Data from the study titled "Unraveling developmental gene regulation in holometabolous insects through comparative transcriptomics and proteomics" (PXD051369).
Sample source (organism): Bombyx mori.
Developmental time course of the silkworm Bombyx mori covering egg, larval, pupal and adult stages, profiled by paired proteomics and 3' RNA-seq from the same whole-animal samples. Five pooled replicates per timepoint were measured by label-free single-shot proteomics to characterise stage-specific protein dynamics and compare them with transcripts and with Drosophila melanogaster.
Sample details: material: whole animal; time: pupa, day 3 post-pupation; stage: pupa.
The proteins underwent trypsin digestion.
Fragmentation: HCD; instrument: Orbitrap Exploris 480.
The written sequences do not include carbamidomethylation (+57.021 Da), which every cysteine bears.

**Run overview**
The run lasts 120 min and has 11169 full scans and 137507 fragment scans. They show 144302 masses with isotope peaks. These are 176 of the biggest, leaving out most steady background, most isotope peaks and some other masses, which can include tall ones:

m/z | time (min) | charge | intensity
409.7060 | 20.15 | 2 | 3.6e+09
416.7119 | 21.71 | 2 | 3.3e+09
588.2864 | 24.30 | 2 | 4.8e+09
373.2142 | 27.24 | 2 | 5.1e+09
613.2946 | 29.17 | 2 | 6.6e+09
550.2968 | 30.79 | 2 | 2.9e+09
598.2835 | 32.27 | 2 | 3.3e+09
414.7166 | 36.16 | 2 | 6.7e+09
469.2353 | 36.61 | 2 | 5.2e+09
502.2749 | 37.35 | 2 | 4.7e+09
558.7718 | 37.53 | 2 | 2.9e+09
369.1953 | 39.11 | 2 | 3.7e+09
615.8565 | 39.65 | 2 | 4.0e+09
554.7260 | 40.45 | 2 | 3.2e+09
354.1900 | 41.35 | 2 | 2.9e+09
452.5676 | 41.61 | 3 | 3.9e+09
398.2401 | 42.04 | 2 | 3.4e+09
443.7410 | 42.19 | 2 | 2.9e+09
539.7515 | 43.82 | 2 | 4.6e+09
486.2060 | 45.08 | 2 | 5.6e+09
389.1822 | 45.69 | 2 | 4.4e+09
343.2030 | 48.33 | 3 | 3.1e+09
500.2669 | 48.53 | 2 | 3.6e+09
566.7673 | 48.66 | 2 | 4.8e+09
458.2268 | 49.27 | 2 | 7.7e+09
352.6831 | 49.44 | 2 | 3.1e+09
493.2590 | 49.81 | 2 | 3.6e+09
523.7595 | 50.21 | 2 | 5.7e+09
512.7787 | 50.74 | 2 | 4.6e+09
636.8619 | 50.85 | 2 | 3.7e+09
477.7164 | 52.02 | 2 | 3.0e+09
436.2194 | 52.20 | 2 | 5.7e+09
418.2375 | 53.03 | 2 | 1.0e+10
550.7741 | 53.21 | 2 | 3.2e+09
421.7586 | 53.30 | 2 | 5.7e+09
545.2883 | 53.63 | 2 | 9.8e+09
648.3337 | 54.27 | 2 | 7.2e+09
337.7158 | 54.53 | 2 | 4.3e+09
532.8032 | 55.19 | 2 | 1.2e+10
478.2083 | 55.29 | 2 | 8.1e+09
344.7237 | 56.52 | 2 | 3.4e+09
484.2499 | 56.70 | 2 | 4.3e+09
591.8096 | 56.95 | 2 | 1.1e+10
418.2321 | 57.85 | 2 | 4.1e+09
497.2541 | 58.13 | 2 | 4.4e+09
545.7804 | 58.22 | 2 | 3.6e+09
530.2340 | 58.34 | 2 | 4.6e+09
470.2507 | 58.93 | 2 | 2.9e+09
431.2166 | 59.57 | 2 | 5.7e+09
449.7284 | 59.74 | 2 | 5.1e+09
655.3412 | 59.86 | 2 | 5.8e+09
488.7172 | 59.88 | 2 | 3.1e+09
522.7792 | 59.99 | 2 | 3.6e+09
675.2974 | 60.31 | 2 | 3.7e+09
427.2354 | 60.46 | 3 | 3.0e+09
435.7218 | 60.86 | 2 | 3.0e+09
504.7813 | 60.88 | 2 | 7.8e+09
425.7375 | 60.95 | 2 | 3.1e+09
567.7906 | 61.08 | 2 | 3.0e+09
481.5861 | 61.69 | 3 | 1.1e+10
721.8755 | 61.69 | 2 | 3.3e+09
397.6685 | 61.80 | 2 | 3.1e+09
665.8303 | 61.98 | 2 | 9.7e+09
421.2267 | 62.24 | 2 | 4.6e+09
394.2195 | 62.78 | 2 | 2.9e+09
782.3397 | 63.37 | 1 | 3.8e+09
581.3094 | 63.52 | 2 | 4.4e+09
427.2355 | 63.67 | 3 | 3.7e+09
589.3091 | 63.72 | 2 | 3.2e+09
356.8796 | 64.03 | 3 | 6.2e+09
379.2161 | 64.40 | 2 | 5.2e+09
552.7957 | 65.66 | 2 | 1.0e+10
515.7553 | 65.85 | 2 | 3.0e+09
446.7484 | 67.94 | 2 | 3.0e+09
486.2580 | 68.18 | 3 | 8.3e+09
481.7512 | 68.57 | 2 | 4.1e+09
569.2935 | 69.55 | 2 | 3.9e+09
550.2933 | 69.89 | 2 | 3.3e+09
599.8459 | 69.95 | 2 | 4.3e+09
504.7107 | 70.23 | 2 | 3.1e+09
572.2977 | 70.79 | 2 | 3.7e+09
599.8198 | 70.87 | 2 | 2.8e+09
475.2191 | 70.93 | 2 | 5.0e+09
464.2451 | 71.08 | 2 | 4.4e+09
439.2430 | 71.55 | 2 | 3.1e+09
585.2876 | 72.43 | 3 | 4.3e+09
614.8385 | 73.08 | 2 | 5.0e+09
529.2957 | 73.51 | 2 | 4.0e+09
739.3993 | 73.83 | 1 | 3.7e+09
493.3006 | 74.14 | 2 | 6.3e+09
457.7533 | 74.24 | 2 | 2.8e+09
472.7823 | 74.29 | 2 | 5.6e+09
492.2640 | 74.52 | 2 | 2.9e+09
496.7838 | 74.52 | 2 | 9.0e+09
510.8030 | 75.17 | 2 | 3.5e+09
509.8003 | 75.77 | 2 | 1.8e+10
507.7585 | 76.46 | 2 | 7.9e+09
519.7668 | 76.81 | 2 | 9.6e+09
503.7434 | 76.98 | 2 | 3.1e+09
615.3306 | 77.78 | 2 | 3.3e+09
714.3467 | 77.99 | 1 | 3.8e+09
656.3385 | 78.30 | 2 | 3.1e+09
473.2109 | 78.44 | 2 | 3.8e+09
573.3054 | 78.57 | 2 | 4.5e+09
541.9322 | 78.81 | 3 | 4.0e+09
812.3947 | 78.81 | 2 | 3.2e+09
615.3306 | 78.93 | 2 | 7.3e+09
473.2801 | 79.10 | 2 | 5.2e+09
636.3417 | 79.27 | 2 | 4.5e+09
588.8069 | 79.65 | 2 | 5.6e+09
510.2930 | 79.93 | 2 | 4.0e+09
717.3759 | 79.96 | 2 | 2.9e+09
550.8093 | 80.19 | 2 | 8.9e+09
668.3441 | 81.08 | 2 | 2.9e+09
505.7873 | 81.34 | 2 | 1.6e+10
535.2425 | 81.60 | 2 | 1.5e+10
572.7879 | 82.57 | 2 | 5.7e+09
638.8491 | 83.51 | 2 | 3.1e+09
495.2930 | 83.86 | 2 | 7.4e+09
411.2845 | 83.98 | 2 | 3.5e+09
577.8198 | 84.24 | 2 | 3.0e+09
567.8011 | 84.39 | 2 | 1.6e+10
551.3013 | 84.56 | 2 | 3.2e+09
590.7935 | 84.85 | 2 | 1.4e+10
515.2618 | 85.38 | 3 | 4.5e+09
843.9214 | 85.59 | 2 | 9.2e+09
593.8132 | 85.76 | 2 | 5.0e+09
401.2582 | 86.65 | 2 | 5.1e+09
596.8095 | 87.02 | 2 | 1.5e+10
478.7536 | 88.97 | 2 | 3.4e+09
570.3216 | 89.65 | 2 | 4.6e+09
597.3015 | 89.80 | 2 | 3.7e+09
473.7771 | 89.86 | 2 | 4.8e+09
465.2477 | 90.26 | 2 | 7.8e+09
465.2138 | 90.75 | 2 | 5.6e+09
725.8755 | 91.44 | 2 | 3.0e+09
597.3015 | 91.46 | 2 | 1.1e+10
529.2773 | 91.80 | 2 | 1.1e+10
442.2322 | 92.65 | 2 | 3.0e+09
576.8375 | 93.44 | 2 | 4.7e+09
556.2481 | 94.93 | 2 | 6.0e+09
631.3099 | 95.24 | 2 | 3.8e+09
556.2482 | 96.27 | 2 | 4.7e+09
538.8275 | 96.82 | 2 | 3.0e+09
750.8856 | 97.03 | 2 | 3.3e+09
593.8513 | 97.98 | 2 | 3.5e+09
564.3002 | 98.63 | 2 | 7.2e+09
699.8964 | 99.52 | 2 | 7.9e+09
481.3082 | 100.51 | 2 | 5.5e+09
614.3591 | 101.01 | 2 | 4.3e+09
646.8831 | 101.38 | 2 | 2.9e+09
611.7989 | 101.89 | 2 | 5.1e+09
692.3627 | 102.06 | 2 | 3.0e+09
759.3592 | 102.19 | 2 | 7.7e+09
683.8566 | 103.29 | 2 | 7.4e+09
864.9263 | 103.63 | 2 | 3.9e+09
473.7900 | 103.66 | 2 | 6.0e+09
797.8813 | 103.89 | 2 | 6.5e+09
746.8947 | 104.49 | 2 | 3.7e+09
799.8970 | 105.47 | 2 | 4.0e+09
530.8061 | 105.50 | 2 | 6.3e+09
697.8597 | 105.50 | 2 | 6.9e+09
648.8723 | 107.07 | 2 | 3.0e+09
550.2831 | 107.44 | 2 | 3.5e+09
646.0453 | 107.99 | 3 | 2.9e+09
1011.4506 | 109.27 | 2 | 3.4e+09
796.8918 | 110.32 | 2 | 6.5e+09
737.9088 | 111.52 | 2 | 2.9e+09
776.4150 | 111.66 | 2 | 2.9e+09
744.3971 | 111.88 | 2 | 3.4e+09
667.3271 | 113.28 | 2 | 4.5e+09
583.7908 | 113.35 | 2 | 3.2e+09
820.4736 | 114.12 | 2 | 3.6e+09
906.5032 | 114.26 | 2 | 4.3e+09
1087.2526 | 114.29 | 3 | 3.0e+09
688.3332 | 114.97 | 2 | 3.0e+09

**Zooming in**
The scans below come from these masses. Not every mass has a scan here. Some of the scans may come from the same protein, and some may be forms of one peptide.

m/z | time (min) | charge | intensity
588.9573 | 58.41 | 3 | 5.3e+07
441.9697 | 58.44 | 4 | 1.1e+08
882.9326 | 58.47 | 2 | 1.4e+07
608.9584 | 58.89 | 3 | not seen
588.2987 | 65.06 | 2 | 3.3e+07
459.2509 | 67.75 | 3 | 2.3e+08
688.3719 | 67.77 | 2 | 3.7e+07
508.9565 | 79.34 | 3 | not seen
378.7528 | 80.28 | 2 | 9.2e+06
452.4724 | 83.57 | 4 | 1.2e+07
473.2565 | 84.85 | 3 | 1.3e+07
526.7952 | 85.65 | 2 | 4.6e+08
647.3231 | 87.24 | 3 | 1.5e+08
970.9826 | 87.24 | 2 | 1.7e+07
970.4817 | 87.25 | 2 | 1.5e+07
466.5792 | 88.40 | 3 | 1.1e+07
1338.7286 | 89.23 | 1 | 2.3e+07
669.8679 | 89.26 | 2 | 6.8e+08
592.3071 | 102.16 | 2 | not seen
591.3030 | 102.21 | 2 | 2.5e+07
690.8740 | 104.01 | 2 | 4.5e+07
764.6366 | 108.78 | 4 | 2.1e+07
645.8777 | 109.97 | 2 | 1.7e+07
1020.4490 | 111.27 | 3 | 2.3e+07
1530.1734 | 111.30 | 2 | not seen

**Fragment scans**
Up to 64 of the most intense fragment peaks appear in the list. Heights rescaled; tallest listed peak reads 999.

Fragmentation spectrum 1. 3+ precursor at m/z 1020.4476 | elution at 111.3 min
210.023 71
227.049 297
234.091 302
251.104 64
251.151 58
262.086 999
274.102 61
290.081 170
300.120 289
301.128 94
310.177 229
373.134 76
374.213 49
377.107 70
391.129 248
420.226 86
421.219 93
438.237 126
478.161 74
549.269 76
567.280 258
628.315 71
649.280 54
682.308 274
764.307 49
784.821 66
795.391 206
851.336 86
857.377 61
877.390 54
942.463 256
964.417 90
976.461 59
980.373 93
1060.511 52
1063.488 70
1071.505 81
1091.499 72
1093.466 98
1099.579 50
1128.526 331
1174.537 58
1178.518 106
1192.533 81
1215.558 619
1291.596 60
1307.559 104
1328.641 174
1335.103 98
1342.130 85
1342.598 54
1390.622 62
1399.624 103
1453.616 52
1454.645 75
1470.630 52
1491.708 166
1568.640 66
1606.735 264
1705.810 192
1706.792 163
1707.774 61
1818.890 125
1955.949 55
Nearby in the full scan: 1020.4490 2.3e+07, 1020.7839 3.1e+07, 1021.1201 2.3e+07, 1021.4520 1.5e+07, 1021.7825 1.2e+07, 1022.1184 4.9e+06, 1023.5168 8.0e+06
Assigned peaks: {"310.18": "y2 +YK", "438.24": "y3 +Q", "567.28": "y4 +E", "682.31": "y5 +D", "795.39": "y6 +L", "942.46": "y7 +F", "1071.51": "y8 +E", "1128.53": "y9 +G", "1215.56": "y10 +S", "1328.64": "y11 +L", "1491.71": "y12 +Y", "1606.74": "y13 +D", "1705.81": "y14 +V", "1818.89": "y15 +L", "1955.95": "y16 +H", "1174.54": "y19^2 +NDY", "1291.60": "y21^2 +SF", "1335.10": "y22^2 +S", "1399.62": "y23^2 +E", "262.09": "b2 +TC", "391.13": "b3 +E", "478.16": "b4 +S", "1453.62": "b12", "1568.64": "b13 +D", "784.82": "b13^2", "420.23": "y3-H2O", "549.27": "y4-H2O", "1390.62": "y23-H2O^2", "1470.63": "y24-H2O^2", "234.09": "a2", "251.15": "internal-HL", "274.10": "internal-SGE", "290.08": "internal-CE", "301.13": "internal-YH", "373.13": "internal-DEQ"}
Suggested sequence: TCESSFNDYHLVDYLSGEFLDEQYK
Assignment confidence: confident, 99%

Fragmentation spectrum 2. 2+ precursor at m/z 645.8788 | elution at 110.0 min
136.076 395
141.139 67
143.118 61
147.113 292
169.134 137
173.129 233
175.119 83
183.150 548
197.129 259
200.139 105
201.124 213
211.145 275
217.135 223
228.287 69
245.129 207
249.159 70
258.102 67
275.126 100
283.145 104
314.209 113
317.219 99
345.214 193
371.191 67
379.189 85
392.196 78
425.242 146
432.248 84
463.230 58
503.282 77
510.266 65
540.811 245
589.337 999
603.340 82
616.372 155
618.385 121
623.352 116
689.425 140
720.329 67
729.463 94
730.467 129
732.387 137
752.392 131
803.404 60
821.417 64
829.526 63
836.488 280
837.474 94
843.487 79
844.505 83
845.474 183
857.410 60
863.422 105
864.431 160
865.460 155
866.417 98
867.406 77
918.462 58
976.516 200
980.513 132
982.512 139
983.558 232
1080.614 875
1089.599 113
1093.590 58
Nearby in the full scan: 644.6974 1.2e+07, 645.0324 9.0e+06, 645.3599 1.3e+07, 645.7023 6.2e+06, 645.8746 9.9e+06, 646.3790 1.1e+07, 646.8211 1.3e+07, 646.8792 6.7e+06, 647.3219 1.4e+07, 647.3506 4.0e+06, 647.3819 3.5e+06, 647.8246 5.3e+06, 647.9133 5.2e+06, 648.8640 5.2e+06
Assigned peaks: {"147.11": "y1 +K", "317.22": "y3 +GI", "618.39": "y6 +STL", "689.43": "y7 +A", "345.21": "y7^2", "836.49": "y8 +F", "983.56": "y9 +F", "1080.61": "y10 +P", "540.81": "y10^2", "589.34": "y11^2 +P", "211.15": "b2 +LP", "183.15": "a2", "217.14": "internal-PF-CO", "245.13": "internal-PF", "392.20": "internal-PFF"}
Suggested sequence: LPPFFASTLGIK
Assignment confidence: confident, 99%

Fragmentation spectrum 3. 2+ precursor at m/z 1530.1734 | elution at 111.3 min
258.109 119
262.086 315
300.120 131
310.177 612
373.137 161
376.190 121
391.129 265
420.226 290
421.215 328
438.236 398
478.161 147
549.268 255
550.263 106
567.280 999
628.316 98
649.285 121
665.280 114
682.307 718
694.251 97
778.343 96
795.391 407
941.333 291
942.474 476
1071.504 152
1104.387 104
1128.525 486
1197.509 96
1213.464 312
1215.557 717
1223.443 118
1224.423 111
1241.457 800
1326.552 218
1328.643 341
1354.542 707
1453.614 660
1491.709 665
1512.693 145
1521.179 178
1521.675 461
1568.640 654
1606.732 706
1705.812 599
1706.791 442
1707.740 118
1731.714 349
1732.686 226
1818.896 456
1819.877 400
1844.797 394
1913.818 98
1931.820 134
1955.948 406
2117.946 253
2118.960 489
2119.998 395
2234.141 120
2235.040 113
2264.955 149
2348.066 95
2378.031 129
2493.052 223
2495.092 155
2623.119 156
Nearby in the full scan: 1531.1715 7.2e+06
The same neutral mass as scan 1, in a different charge state and at about the same time. Recurring here: scan 1's y9, y10, y11, y12, y13, y14, y15 and y16.
Assigned peaks: {"310.18": "y2 +YK", "438.24": "y3 +Q", "567.28": "y4 +E", "682.31": "y5 +D", "795.39": "y6 +L", "1071.50": "y8 +EF", "1128.53": "y9 +G", "1215.56": "y10 +S", "1328.64": "y11 +L", "1491.71": "y12 +Y", "1606.73": "y13 +D", "1705.81": "y14 +V", "1818.90": "y15 +L", "1955.95": "y16 +H", "2348.07": "y19 +NDY", "262.09": "b2 +TC", "391.13": "b3 +E", "478.16": "b4 +S", "941.33": "b8", "1241.46": "b10 +YH", "1354.54": "b11 +L", "1453.61": "b12 +V", "1568.64": "b13 +D", "1731.71": "b14 +Y", "1844.80": "b15 +L", "1931.82": "b16 +S", "2264.96": "b19 +GEF", "2378.03": "b20 +L", "2493.05": "b21 +D", "420.23": "y3-H2O", "549.27": "y4-H2O", "665.28": "y5-NH3", "694.25": "b6-H2O", "1223.44": "b10-H2O", "1224.42": "b10-NH3", "1913.82": "b16-H2O", "1213.46": "a10", "1326.55": "a11", "1521.18": "p-H2O^2", "258.11": "internal-EQ", "373.14": "internal-DEQ", "376.19": "internal-FLD", "1521.68": "p-H2O^2 13C"}
Suggested sequence: TCESSFNDYHLVDYLSGEFLDEQYK
Assignment confidence: confident, 99%

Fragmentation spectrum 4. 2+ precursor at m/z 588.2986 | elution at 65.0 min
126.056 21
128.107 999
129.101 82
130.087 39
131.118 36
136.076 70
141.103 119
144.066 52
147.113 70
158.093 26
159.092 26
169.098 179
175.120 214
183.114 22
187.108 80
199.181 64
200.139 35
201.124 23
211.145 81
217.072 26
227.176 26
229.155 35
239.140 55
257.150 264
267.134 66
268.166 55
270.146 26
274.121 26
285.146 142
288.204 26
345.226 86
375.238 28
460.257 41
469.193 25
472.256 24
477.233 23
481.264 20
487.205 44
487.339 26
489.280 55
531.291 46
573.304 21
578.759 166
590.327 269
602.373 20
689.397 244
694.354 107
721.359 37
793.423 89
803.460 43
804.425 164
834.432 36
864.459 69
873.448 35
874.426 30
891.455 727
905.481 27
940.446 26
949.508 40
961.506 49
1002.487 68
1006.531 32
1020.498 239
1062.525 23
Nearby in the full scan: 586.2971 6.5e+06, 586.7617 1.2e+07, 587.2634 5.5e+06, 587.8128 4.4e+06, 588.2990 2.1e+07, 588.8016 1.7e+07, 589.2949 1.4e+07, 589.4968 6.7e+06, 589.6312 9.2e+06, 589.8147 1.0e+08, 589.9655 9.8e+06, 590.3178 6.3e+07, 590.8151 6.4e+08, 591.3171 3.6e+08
Assigned peaks: {"175.12": "y1 +R", "288.20": "y2 +I", "375.24": "y3 +S", "489.28": "y4 +N", "590.33": "y5 +T", "689.40": "y6 +V", "804.43": "y7 +D", "891.46": "y8 +S", "1020.50": "y9 +E", "285.15": "b2 +[Acetyl]-LE", "487.21": "b4 +SD", "158.09": "y1-NH3", "472.26": "y4-NH3", "573.30": "y5-NH3", "873.45": "y8-H2O", "874.43": "y8-NH3", "1002.49": "y9-H2O", "267.13": "b2-H2O", "469.19": "b4-H2O", "128.11": "a1", "257.15": "a2", "183.11": "internal-VT-H2O", "201.12": "internal-VT"}
Suggested sequence: [Acetyl]-LESDVTNSIR
Assignment confidence: leaning, 75%
Other possibilities: something unlisted [doubtful, 25%]

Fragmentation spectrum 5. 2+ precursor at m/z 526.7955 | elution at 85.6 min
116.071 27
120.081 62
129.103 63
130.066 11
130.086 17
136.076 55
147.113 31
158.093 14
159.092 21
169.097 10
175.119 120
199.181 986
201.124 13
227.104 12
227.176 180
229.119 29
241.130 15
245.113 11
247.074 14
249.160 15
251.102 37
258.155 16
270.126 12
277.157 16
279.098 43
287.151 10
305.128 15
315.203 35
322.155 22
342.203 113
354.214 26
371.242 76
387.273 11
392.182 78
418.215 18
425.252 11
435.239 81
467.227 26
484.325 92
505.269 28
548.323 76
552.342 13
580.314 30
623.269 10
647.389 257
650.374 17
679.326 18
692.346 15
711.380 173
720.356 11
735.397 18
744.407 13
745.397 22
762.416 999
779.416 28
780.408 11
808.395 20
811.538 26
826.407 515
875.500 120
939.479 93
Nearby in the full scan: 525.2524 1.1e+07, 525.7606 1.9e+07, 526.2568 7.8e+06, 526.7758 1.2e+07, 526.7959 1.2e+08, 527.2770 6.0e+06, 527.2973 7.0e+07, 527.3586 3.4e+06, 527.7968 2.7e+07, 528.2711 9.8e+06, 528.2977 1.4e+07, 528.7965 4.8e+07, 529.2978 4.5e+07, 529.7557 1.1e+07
Assigned peaks: {"175.12": "y1 +R", "322.16": "y2 +M[Oxidation]", "435.24": "y3 +L", "548.32": "y4 +L", "826.41": "y6 +DY", "227.18": "b2 +LI", "342.20": "b3 +D", "505.27": "b4 +Y", "158.09": "y1-NH3", "258.16": "y2-CH4SO", "305.13": "y2-NH3", "371.24": "y3-CH4SO", "418.22": "y3-NH3", "484.33": "y4-CH4SO", "647.39": "y5-CH4SO", "762.42": "y6-CH4SO", "875.50": "y7-CH4SO", "199.18": "a2", "201.12": "internal-ID-CO", "229.12": "internal-ID", "249.16": "internal-YL-CO", "251.10": "internal-DY-CO", "277.16": "internal-YL", "279.10": "internal-DY", "392.18": "internal-IDY", "136.08": "imm(Y)"}
Suggested sequence: LIDYLLM[Oxidation]R
Assignment confidence: confident, 99%

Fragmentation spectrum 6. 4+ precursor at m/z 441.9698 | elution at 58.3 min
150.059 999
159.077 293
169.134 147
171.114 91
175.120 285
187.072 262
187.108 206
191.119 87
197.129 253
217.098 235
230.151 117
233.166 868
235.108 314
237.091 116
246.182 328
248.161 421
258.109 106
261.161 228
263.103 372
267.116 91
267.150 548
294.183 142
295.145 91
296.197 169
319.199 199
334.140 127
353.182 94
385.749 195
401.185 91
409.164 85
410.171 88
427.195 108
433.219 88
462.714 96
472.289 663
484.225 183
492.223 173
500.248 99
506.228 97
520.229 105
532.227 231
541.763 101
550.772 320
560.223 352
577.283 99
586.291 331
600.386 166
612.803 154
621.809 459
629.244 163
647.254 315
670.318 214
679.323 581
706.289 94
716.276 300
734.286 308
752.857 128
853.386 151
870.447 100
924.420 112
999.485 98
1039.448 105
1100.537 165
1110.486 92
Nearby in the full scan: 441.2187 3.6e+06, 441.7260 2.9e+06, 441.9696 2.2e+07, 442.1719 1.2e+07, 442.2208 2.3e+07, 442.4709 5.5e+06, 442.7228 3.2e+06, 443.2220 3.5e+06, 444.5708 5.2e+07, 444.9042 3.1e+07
Assigned peaks: {"248.16": "y2 +TK", "319.20": "y3 +A", "870.45": "y7", "999.49": "y8 +E", "500.25": "y8^2", "1100.54": "y9 +T", "550.77": "y9^2", "586.29": "y10^2 +A", "621.81": "y11^2 +A", "679.32": "y12^2 +D", "752.86": "y13^2 +F", "261.16": "b2 +LF", "230.15": "y2-H2O", "541.76": "y9-H2O^2", "577.28": "y10-H2O^2", "612.80": "y11-H2O^2", "670.32": "y12-H2O^2", "233.17": "a2", "258.11": "internal-DAA", "334.14": "internal-FDA", "410.17": "internal-FFD"}
Suggested sequence: LFFDAATEEREHATK
Assignment confidence: confident, 99%

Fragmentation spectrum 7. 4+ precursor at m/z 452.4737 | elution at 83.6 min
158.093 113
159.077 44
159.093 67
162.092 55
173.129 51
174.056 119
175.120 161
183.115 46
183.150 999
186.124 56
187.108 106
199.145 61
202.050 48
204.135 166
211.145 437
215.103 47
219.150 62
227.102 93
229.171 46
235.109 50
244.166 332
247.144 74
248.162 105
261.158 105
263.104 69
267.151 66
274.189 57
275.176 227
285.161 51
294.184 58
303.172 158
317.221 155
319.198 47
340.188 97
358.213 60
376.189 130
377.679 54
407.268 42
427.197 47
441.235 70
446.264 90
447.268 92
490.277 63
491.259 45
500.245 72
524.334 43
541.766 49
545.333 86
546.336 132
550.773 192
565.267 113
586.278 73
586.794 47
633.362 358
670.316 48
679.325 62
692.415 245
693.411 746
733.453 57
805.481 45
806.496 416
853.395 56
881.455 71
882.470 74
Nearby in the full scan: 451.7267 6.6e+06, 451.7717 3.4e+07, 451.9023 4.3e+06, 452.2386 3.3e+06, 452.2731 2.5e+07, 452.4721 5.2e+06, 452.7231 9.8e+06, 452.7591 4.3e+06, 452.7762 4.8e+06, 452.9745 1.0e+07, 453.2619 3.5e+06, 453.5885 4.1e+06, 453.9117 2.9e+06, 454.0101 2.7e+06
Assigned peaks: {"248.16": "y2 +TK", "319.20": "y3 +A", "500.25": "y8^2", "550.77": "y9^2 +T", "679.33": "y12^2 +DAA", "303.17": "b2 +[Acetyl]-LF", "565.27": "b4 +FD", "541.77": "y9-H2O^2", "670.32": "y12-H2O^2", "285.16": "b2-H2O", "275.18": "a2"}
Suggested sequence: [Acetyl]-LFFDAATEEREHATK
Assignment confidence: doubtful, 35%
Other possibilities: something unlisted [leaning, 65%]

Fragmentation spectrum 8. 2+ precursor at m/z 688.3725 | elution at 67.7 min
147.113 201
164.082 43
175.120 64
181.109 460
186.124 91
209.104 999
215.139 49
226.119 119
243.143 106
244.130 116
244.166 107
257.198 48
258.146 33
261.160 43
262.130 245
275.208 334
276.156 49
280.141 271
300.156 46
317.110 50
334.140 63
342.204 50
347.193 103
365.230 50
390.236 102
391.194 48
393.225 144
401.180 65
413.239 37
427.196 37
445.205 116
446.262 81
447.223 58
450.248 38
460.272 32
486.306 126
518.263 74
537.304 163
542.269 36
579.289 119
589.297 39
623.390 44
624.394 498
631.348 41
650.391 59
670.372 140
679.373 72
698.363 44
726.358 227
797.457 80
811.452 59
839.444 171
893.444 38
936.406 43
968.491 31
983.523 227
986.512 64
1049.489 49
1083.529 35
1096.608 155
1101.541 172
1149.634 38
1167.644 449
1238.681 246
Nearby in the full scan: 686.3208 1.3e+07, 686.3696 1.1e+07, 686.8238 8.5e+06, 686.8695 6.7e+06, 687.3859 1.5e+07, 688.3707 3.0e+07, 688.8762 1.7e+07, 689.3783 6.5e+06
Assigned peaks: {"147.11": "y1 +K", "275.21": "y2 +K", "390.24": "y3 +D", "537.30": "y4 +F", "650.39": "y5 +I", "797.46": "y6 +F", "983.52": "y8 +GE", "1096.61": "y9 +L", "1167.64": "y10 +A", "1238.68": "y11 +A", "209.10": "b2 +HA", "280.14": "b3 +A", "393.23": "b4 +L", "450.25": "b5 +G", "579.29": "b6 +E", "726.36": "b7 +F", "839.44": "b8 +I", "986.51": "b9 +F", "1101.54": "b10 +D", "257.20": "y2-H2O", "1149.63": "y10-H2O", "262.13": "b3-H2O", "1083.53": "b10-H2O", "542.27": "b10-H2O^2", "181.11": "a2", "365.23": "a4", "698.36": "a7", "811.45": "a8", "679.37": "p-H2O^2", "244.13": "internal-DK", "261.16": "internal-FI", "300.16": "internal-LGE", "334.14": "internal-GEF", "447.22": "internal-LGEF"}
Suggested sequence: HAALGEFIFDKK
Assignment confidence: confident, 99%

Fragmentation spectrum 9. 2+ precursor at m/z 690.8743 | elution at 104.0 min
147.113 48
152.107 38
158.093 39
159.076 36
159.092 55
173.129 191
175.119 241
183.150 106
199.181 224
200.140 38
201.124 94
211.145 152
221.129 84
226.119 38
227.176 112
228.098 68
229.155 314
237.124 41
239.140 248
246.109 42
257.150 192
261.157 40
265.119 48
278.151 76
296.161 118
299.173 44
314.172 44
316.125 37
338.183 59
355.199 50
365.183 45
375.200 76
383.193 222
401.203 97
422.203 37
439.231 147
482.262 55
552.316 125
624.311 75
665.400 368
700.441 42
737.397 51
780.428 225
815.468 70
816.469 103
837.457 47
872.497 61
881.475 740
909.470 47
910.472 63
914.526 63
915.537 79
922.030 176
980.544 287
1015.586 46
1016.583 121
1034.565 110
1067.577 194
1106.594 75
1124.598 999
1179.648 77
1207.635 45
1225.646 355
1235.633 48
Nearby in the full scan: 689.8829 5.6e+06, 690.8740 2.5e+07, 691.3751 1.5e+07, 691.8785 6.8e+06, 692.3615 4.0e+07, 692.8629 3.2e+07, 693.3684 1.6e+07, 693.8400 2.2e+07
Assigned peaks: {"175.12": "y1 +R", "338.18": "y2 +Y", "439.23": "y3 +T", "552.32": "y4 +I", "665.40": "y5 +L", "780.43": "y6 +D", "881.48": "y7 +T", "980.54": "y8 +V", "1067.58": "y9 +S", "1124.60": "y10 +G", "1225.65": "y11 +T", "257.15": "b2 +[Acetyl]-LT", "314.17": "b3 +G", "401.20": "b4 +S", "158.09": "y1-NH3", "422.20": "y3-NH3", "1106.59": "y10-H2O", "1207.64": "y11-H2O", "239.14": "b2-H2O", "296.16": "b3-H2O", "383.19": "b4-H2O", "482.26": "b5-H2O", "229.16": "a2", "159.08": "internal-TG", "173.13": "internal-VT-CO", "199.18": "internal-LI-CO", "201.12": "internal-VT", "227.18": "internal-LI", "228.10": "internal-TGS-H2O", "237.12": "internal-TY-CO", "246.11": "internal-TGS", "265.12": "internal-TY"}
Suggested sequence: [Acetyl]-LTGSVTDLITYR
Assignment confidence: leaning, 80%
Other possibilities: something unlisted [doubtful, 20%]

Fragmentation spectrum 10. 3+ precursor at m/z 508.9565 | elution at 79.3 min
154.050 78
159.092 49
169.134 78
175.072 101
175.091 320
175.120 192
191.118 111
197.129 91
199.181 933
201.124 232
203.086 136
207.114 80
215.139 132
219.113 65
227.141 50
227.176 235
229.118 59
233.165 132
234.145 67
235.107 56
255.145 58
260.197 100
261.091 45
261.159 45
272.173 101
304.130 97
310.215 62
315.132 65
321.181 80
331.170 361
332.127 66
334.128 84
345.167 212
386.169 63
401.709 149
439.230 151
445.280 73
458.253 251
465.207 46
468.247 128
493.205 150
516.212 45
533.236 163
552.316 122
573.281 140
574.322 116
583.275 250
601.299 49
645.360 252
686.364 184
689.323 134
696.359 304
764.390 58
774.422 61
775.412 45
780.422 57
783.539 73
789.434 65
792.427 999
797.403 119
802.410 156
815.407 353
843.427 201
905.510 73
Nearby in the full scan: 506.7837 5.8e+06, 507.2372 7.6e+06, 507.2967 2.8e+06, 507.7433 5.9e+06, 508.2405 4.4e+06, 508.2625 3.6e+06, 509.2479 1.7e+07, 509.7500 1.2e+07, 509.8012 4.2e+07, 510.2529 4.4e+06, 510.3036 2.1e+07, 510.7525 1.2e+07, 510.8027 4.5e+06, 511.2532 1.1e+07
Assigned peaks: {"175.12": "y1 +R", "439.23": "y3 +TY", "552.32": "y4 +I", "780.42": "y6 +DL"}
Suggested sequence: GKLTGSVTDLITYR selected as M+1
Assignment confidence: tentative, 55%
Other possibilities: something unlisted [tentative, 45%]

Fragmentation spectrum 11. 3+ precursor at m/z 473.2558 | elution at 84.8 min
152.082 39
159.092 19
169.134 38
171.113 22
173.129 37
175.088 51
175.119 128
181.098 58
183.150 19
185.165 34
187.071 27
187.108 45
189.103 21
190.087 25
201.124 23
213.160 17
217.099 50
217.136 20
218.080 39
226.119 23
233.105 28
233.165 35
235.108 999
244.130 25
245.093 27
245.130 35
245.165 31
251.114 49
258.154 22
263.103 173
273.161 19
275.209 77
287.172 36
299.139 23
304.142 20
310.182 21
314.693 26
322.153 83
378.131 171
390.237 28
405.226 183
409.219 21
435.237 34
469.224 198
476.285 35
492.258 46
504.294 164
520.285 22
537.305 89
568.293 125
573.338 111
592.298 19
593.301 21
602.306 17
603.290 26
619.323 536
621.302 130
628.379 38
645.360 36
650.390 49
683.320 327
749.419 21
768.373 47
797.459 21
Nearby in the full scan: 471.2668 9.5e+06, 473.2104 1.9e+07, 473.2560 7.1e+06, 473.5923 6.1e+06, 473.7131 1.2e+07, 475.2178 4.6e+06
Relative to scan 8, the neutral mass is about 42.02 Da heavier. Shared peaks include that scan's y2, y3, y4, y5 and y6. Moved by the same mass: that scan's b2 to 251.11, b3 to 322.15, b4 to 435.24, b5 to 492.26, b6 to 621.30.
Assigned peaks: {"275.21": "y2 +KK", "390.24": "y3 +D", "537.31": "y4 +F", "650.39": "y5 +I", "797.46": "y6 +F", "251.11": "b2 +[Acetyl]-HA", "322.15": "b3 +A", "435.24": "b4 +L", "492.26": "b5 +G", "621.30": "b6 +E", "768.37": "b7 +F", "187.11": "y3-NH3^2", "233.11": "b2-H2O", "304.14": "b3-H2O", "603.29": "b6-H2O", "152.08": "a1"}
Suggested sequence: [Acetyl]-HAALGEFIFDKK
Assignment confidence: fairly confident, 85%
Other possibilities: something unlisted [doubtful, 15%]

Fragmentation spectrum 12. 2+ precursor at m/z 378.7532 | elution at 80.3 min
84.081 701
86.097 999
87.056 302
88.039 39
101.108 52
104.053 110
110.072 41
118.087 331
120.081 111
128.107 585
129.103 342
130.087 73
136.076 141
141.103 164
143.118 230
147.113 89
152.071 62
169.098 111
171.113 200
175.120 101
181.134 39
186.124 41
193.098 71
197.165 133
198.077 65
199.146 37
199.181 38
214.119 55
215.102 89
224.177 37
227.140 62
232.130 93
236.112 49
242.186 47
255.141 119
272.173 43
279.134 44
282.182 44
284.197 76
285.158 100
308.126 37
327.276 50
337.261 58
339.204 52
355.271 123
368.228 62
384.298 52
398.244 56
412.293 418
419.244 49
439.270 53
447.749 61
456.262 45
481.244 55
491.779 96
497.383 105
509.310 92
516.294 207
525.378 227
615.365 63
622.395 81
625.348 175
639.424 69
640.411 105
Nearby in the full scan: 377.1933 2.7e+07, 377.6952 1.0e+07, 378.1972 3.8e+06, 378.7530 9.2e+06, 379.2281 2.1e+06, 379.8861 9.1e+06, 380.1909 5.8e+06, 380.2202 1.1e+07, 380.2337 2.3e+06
Assigned peaks: {"118.09": "y1 +V", "232.13": "y2 +N", "242.19": "b2 +KL", "355.27": "b3 +L", "412.29": "b4 +G", "525.38": "b5 +L", "639.42": "b6 +N", "214.12": "y2-H2O", "215.10": "y2-NH3", "224.18": "b2-H2O", "337.26": "b3-H2O", "622.40": "b6-NH3", "101.11": "a1", "327.28": "a3", "384.30": "a4", "497.38": "a5", "284.20": "internal-LLG", "285.16": "internal-GLN", "398.24": "internal-LGLN", "84.08": "imm(K-NH3)", "86.10": "imm(L/I)", "87.06": "imm(N)"}
Suggested sequence: KLLGLNV
Assignment confidence: confident, 98%

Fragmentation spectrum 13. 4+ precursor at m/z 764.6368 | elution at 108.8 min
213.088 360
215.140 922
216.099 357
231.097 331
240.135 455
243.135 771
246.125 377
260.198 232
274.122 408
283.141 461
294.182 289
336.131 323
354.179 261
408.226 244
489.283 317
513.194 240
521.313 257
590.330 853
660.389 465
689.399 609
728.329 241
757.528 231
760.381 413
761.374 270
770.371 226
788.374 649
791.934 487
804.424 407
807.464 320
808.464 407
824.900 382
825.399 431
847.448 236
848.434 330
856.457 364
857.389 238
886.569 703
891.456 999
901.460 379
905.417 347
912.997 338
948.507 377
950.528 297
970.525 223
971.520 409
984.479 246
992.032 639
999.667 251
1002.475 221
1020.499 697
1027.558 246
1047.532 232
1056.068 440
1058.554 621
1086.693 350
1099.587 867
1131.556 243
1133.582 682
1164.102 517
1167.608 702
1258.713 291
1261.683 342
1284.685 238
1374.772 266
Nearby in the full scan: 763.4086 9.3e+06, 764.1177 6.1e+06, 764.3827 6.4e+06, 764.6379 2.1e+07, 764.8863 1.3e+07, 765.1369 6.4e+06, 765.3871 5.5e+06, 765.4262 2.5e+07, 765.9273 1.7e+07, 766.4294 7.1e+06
Assigned peaks: {"489.28": "y4", "590.33": "y5 +T", "689.40": "y6 +V", "804.42": "y7 +D", "891.46": "y8 +S", "1020.50": "y9 +E", "1133.58": "y10 +L", "1261.68": "y11 +K", "1374.77": "y12 +L", "791.93": "y14^2 +HA", "856.46": "y15^2 +E", "913.00": "y16^2 +L", "948.51": "y17^2 +A", "992.03": "y18^2 +S", "1027.56": "y19^2 +A", "1056.07": "y20^2 +G", "1099.59": "y21^2 +S", "1164.10": "y22^2 +E", "240.14": "b3 +APA", "354.18": "b4 +N", "728.33": "b7 +TSW", "857.39": "b8 +E", "1002.48": "y9-H2O", "847.45": "y15-H2O^2", "215.14": "internal-LE-CO", "216.10": "internal-NT", "243.14": "internal-LE", "246.13": "internal-SW-CO", "274.12": "internal-SW", "283.14": "internal-PAN"}
Suggested sequence: APANTSWESGASALEHALKLESDVTNSIR selected as M+1
Assignment confidence: confident, 99%

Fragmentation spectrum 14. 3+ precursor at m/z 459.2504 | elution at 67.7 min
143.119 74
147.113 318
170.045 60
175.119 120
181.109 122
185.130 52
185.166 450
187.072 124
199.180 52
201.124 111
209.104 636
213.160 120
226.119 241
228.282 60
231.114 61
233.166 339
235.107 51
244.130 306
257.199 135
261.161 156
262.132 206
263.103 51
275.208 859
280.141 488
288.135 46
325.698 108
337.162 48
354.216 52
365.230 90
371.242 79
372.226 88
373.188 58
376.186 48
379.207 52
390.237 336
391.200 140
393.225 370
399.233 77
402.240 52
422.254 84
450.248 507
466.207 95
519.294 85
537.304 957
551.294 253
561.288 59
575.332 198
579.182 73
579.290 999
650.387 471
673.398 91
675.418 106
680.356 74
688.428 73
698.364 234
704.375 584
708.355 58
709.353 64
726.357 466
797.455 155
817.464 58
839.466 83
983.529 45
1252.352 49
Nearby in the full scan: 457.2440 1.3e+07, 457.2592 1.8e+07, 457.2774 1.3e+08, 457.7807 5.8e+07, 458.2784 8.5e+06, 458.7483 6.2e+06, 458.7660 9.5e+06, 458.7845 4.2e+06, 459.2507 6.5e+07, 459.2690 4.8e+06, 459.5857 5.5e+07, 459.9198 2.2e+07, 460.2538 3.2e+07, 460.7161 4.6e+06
The same neutral mass as scan 8, at another charge and at about the same time. The peaks in common include scan 8's b7, y1, y2, y3, y4, y5, y6 and y8.
Assigned peaks: {"147.11": "y1 +K", "275.21": "y2 +K", "390.24": "y3 +D", "537.30": "y4 +F", "650.39": "y5 +I", "325.70": "y5^2", "797.46": "y6 +F", "399.23": "y6^2", "983.53": "y8 +GE", "209.10": "b2 +HA", "280.14": "b3 +A", "393.23": "b4 +L", "450.25": "b5 +G", "579.29": "b6 +E", "726.36": "b7 +F", "257.20": "y2-H2O", "372.23": "y3-H2O", "519.29": "y4-H2O", "262.13": "b3-H2O", "181.11": "a2", "365.23": "a4", "422.25": "a5", "551.29": "a6", "698.36": "a7", "185.13": "internal-AL", "187.07": "internal-GE", "233.17": "internal-FI-CO", "235.11": "internal-FD-CO", "244.13": "internal-DK", "261.16": "internal-FI", "263.10": "internal-FD", "376.19": "internal-IFD", "391.20": "internal-FDK"}
Suggested sequence: HAALGEFIFDKK
Assignment confidence: confident, 99%

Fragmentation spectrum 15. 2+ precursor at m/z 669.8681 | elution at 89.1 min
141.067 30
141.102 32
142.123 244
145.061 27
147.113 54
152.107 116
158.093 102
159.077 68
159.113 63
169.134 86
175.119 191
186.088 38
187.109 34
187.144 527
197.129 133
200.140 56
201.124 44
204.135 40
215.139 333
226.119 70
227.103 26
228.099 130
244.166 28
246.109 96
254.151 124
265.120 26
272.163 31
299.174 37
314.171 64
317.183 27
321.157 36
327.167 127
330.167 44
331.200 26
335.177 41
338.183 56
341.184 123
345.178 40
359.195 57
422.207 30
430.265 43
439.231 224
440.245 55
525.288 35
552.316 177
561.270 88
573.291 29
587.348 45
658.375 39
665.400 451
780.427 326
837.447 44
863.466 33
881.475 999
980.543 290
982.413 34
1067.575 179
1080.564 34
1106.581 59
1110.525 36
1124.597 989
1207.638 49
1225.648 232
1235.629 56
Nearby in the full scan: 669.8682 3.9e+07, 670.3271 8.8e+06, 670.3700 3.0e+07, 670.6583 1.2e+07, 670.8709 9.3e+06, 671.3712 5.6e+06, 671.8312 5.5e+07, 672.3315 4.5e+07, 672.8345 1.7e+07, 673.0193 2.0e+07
Assigned peaks: {"175.12": "y1 +R", "338.18": "y2 +Y", "439.23": "y3 +T", "552.32": "y4 +I", "665.40": "y5 +L", "780.43": "y6 +D", "881.48": "y7 +T", "980.54": "y8 +V", "1067.58": "y9 +S", "1124.60": "y10 +G", "1225.65": "y11 +T", "215.14": "b2 +LT", "272.16": "b3 +G", "359.20": "b4 +S", "158.09": "y1-NH3", "321.16": "y2-NH3", "422.21": "y3-NH3", "863.47": "y7-H2O", "525.29": "y9-H2O^2", "1106.58": "y10-H2O", "1207.64": "y11-H2O", "197.13": "b2-H2O", "254.15": "b3-H2O", "341.18": "b4-H2O", "187.14": "a2", "244.17": "a3", "331.20": "a4", "141.07": "internal-TG-H2O", "145.06": "internal-GS", "159.08": "internal-TG", "159.11": "internal-SV-CO", "187.11": "internal-SV", "201.12": "internal-VT", "228.10": "internal-TGS-H2O", "246.11": "internal-TGS", "265.12": "internal-TY", "330.17": "internal-TDL", "345.18": "internal-TGSV"}
Suggested sequence: LTGSVTDLITYR
Assignment confidence: confident, 99%

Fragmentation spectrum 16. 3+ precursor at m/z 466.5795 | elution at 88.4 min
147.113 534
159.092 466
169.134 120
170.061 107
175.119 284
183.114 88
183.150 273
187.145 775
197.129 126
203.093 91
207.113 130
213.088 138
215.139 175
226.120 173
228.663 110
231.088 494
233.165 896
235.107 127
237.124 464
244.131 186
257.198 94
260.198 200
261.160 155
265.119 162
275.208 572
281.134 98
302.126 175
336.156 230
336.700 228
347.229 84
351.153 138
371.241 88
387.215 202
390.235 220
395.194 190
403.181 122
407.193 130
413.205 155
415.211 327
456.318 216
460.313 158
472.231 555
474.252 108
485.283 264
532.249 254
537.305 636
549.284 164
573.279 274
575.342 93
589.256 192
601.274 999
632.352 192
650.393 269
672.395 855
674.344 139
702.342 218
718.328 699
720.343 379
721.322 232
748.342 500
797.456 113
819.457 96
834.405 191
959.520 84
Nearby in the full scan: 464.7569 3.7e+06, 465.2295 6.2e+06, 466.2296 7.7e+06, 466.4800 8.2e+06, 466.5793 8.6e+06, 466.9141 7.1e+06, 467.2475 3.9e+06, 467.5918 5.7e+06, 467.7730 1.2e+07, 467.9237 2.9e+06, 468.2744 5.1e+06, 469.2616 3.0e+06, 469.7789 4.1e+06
Assigned peaks: nothing assigned
Suggested sequence: no peptide assigned

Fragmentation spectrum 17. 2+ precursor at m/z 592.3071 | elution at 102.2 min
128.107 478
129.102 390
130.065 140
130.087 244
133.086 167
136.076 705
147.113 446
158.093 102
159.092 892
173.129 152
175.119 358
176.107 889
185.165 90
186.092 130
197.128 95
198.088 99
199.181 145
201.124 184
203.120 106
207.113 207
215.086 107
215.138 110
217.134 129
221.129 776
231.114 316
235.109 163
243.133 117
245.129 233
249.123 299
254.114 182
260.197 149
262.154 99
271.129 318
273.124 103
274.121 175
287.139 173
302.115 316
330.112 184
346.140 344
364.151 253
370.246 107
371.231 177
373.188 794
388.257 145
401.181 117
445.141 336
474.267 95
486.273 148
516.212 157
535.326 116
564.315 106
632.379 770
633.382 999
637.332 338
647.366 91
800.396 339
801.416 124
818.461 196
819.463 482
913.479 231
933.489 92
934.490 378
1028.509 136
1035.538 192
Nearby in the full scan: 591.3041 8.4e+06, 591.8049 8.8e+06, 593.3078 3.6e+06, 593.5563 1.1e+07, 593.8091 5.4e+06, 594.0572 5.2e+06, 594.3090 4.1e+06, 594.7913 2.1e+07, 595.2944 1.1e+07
Assigned peaks: {"147.11": "y1 +K", "260.20": "y2 +I", "388.26": "y3 +Q", "535.33": "y4 +F", "632.38": "y5 +P", "818.46": "y6 +W", "933.49": "y7 +D", "249.12": "b2 +FT", "364.15": "b3 +D", "129.10": "y1-H2O", "130.09": "y1-NH3", "370.25": "y3-H2O", "371.23": "y3-NH3", "231.11": "b2-H2O", "346.14": "b3-H2O", "221.13": "a2", "373.19": "internal-PFQ", "486.27": "internal-PFQI", "159.09": "imm(W)", "633.38": "y5 13C", "819.46": "y6 13C", "934.49": "y7 13C"}
Suggested sequence: FTDWPFQIK selected as M+2
Assignment confidence: confident, 99%

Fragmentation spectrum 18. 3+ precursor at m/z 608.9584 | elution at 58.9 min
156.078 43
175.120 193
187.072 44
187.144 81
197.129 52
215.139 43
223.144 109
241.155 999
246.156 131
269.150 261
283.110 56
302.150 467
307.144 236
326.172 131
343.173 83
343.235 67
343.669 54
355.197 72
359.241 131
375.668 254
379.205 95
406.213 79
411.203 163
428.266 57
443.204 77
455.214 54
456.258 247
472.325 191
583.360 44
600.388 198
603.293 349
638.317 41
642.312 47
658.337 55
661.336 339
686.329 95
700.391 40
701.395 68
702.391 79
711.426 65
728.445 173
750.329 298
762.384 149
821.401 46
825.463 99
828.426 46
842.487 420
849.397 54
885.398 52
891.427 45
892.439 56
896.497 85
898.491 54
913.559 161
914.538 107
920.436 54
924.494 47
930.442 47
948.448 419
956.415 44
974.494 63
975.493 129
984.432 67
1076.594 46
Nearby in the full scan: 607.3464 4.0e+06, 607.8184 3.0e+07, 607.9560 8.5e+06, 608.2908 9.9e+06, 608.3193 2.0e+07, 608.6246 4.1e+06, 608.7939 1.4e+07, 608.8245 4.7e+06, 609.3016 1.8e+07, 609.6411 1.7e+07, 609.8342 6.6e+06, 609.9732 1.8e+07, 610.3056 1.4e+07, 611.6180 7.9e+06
Assigned peaks: nothing assigned
Suggested sequence: unassigned
Several fragments fit a peptide of similar m/z: RGEIM[Oxidation]M[Oxidation]YANQQLLAR [z=3] - y1 175.12, y2 246.16, b3 343.17, y3 359.24, b4 456.26, y4 472.33, b5 603.29, y6 728.45, b6 750.33, y7 842.49, b8 984.43

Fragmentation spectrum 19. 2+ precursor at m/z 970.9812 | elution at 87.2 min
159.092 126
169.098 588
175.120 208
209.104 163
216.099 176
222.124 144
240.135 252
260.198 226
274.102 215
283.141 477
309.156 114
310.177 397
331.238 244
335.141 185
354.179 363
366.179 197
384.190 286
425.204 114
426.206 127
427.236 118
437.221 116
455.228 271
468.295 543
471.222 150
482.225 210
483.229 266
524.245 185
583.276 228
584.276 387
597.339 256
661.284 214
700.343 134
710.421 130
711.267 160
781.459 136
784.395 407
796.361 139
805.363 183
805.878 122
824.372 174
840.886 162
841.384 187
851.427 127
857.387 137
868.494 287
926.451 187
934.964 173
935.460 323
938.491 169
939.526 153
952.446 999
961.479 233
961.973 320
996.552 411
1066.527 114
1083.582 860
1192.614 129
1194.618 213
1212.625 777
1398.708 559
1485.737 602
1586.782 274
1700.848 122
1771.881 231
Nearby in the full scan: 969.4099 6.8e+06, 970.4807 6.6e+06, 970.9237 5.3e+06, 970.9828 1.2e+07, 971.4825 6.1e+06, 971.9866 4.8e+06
Assigned peaks: {"260.20": "y2 +LK", "331.24": "y3 +A", "468.30": "y4 +H", "597.34": "y5 +E", "710.42": "y6 +L", "781.46": "y7 +A", "868.49": "y8 +S", "939.53": "y9 +A", "996.55": "y10 +G", "1083.58": "y11 +S", "1212.63": "y12 +E", "1398.71": "y13 +W", "1485.74": "y14 +S", "1586.78": "y15 +T", "1700.85": "y16 +N", "1771.88": "y17 +A", "934.96": "y18^2 +P", "169.10": "b2 +AP", "240.14": "b3 +A", "354.18": "b4 +N", "455.23": "b5 +T", "857.39": "b8 +SWE", "805.36": "b16^2", "840.89": "b17^2 +A", "1194.62": "y12-H2O", "926.45": "y18-NH3^2", "222.12": "b3-H2O", "437.22": "b5-H2O", "524.25": "b6-H2O", "796.36": "b16-H2O^2", "961.48": "p-H2O^2", "961.97": "p-NH3^2", "209.10": "internal-HA", "216.10": "internal-NT", "274.10": "internal-ESG", "283.14": "internal-PAN", "384.19": "internal-PANT", "471.22": "internal-PANTS", "159.09": "imm(W)", "841.38": "b17^2 13C", "935.46": "y18^2 13C"}
Suggested sequence: APANTSWESGASALEHALK selected as M+1
Assignment confidence: confident, 99%

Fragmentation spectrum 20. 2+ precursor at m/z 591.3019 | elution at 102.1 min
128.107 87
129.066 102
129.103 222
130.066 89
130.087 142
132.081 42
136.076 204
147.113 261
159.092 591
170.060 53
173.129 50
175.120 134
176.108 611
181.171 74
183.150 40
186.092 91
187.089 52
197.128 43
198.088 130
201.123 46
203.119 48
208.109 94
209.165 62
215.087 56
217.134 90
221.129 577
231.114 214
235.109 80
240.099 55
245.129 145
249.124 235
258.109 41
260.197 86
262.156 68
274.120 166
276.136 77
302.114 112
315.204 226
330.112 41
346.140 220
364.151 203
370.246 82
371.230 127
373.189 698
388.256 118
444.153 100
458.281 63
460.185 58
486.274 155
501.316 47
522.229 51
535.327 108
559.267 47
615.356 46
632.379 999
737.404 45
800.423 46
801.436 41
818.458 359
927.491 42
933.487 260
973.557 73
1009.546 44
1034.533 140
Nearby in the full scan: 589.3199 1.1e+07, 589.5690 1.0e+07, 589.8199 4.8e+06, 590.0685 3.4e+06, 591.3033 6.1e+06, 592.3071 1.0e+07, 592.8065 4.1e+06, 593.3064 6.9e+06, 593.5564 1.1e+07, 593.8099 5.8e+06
Assigned peaks: {"147.11": "y1 +K", "260.20": "y2 +I", "388.26": "y3 +Q", "535.33": "y4 +F", "632.38": "y5 +P", "818.46": "y6 +W", "933.49": "y7 +D", "1034.53": "y8 +T", "249.12": "b2 +FT", "364.15": "b3 +D", "129.10": "y1-H2O", "130.09": "y1-NH3", "370.25": "y3-H2O", "371.23": "y3-NH3", "615.36": "y5-NH3", "801.44": "y6-NH3", "231.11": "b2-H2O", "346.14": "b3-H2O", "221.13": "a2", "217.13": "internal-PF-CO", "245.13": "internal-PF", "274.12": "internal-DW-CO", "276.14": "internal-FQ", "302.11": "internal-DW", "373.19": "internal-PFQ", "486.27": "internal-PFQI", "559.27": "internal-WPFQ", "159.09": "imm(W)"}
Suggested sequence: FTDWPFQIK
Assignment confidence: confident, 99%

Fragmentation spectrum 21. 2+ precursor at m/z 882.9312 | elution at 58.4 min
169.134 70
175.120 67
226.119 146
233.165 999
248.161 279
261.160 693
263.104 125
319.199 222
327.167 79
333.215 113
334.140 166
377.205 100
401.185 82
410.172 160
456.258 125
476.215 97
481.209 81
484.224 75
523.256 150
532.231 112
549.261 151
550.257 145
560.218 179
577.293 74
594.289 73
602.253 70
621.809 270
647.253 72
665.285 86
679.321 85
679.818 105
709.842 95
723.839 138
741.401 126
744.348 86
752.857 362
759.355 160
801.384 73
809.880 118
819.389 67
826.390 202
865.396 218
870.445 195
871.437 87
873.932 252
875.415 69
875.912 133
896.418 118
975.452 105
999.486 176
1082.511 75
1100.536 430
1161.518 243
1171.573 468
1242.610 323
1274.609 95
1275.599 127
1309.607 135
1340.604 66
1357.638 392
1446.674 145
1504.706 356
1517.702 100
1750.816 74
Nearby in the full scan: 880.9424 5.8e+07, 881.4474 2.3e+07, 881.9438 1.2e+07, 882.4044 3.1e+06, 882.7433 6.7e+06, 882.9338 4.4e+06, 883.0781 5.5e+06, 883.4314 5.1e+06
Same neutral mass as scan 6, at another charge and at about the same time. Recurring here: that scan's y2, y3, y7, y8, y9, y11^2, y12^2 and y13^2.
Assigned peaks: {"248.16": "y2 +TK", "319.20": "y3 +A", "456.26": "y4 +H", "741.40": "y6 +RE", "870.45": "y7 +E", "999.49": "y8 +E", "1100.54": "y9 +T", "1171.57": "y10 +A", "1242.61": "y11 +A", "621.81": "y11^2", "1357.64": "y12 +D", "679.32": "y12^2", "1504.71": "y13 +F", "752.86": "y13^2", "826.39": "y14^2 +F", "261.16": "b2 +LF", "523.26": "b4 +FD", "594.29": "b5 +A", "1309.61": "b11", "1446.67": "b12 +H", "723.84": "b12^2", "1517.70": "b13 +A", "759.36": "b13^2", "809.88": "b14^2 +T", "1340.60": "y12-NH3", "744.35": "y13-NH3^2", "233.17": "a2", "873.93": "p-H2O^2", "263.10": "internal-FD", "334.14": "internal-FDA", "410.17": "internal-FFD", "481.21": "internal-FFDA", "679.82": "y12^2 13C"}
Suggested sequence: LFFDAATEEREHATK
Assignment confidence: confident, 99%

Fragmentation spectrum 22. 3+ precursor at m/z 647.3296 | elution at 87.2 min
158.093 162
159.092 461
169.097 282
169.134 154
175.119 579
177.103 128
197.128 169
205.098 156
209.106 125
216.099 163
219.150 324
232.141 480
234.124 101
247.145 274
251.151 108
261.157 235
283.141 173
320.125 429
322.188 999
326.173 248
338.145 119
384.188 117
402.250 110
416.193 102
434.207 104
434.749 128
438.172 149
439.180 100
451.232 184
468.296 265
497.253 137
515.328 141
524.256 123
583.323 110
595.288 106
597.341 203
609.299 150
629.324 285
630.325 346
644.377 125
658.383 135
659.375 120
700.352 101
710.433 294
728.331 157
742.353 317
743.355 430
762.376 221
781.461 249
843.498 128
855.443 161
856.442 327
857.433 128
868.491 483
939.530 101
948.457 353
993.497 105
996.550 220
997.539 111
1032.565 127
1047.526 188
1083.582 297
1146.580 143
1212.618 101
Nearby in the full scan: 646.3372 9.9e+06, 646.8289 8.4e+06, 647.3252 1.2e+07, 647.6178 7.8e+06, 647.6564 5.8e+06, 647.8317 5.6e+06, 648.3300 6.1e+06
Assigned peaks: {"468.30": "y4", "597.34": "y5 +E", "710.43": "y6 +L", "781.46": "y7 +A", "868.49": "y8 +S", "434.75": "y8^2", "939.53": "y9 +A", "996.55": "y10 +G", "1083.58": "y11 +S", "1212.62": "y12 +E", "169.10": "b2 +AP", "728.33": "b7", "524.26": "b6-H2O", "216.10": "internal-SGA", "283.14": "internal-PAN", "322.19": "internal-HAL", "338.15": "internal-EHA", "384.19": "internal-PANT", "451.23": "internal-ALEH", "159.09": "imm(W)"}
Suggested sequence: APANTSWESGASALEHALK
Assignment confidence: fairly confident, 90%

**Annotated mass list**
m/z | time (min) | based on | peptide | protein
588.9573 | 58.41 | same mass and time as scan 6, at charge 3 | LFFDAATEEREHATK | Ferritin (Q06FJ5)
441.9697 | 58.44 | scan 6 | LFFDAATEEREHATK | Ferritin (Q06FJ5)
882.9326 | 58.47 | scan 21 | LFFDAATEEREHATK | Ferritin (Q06FJ5)
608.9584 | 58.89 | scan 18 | no label | -
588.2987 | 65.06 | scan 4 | [Acetyl]-LESDVTNSIR (uncertain) | Ferritin (Q06FJ5), if the peptide is right
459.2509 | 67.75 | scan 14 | HAALGEFIFDKK | Ferritin (Q06FJ5)
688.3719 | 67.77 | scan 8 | HAALGEFIFDKK | Ferritin (Q06FJ5)
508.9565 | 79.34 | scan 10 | GKLTGSVTDLITYR selected as M+1 (uncertain) | Ferritin (Q06FJ5), if the peptide is right
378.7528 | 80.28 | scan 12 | KLLGLNV | a variant or close relative of Ferritin (Q06FJ5)
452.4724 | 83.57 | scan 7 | [Acetyl]-LFFDAATEEREHATK (only a guess) | Ferritin (Q06FJ5), if the peptide is right
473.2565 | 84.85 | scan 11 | [Acetyl]-HAALGEFIFDKK | Ferritin (Q06FJ5)
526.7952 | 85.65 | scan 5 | LIDYLLM[Oxidation]R | Ferritin (Q06FJ5)
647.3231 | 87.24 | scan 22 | APANTSWESGASALEHALK | Ferritin (Q06FJ5)
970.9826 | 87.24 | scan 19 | APANTSWESGASALEHALK selected as M+1 | Ferritin (Q06FJ5)
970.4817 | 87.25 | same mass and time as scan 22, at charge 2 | APANTSWESGASALEHALK | Ferritin (Q06FJ5)
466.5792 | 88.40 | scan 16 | no label | -
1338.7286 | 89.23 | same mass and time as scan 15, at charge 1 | LTGSVTDLITYR | Ferritin (Q06FJ5)
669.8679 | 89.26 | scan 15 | LTGSVTDLITYR | Ferritin (Q06FJ5)
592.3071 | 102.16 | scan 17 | FTDWPFQIK selected as M+2 | Lipid droplet-regulating VLDL assembly factor AUP1 (A0A8R2LYU0)
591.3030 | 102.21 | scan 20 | FTDWPFQIK | Lipid droplet-regulating VLDL assembly factor AUP1 (A0A8R2LYU0)
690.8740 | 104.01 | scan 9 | [Acetyl]-LTGSVTDLITYR (uncertain) | Ferritin (Q06FJ5), if the peptide is right
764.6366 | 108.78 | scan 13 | APANTSWESGASALEHALKLESDVTNSIR selected as M+1 | Ferritin (Q06FJ5)
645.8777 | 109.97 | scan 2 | LPPFFASTLGIK | Lipid droplet-regulating VLDL assembly factor AUP1 (A0A8R2LYU0)
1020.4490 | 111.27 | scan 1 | TCESSFNDYHLVDYLSGEFLDEQYK | Ferritin (Q06FJ5)
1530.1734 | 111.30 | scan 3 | TCESSFNDYHLVDYLSGEFLDEQYK | Ferritin (Q06FJ5)

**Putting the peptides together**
- Scans 1, 3, 5, 6, 8, 11, 12, 13, 14, 15, 19, 21 and 22: 8 peptides of Ferritin (Q06FJ5) or of its close relatives. Scans 4, 7, 9 and 10 may belong here too.
- Scans 2, 17 and 20: 2 peptides of Lipid droplet-regulating VLDL assembly factor AUP1 (A0A8R2LYU0). These scans cover residues 112-123 and 159-167 of its 371 residues.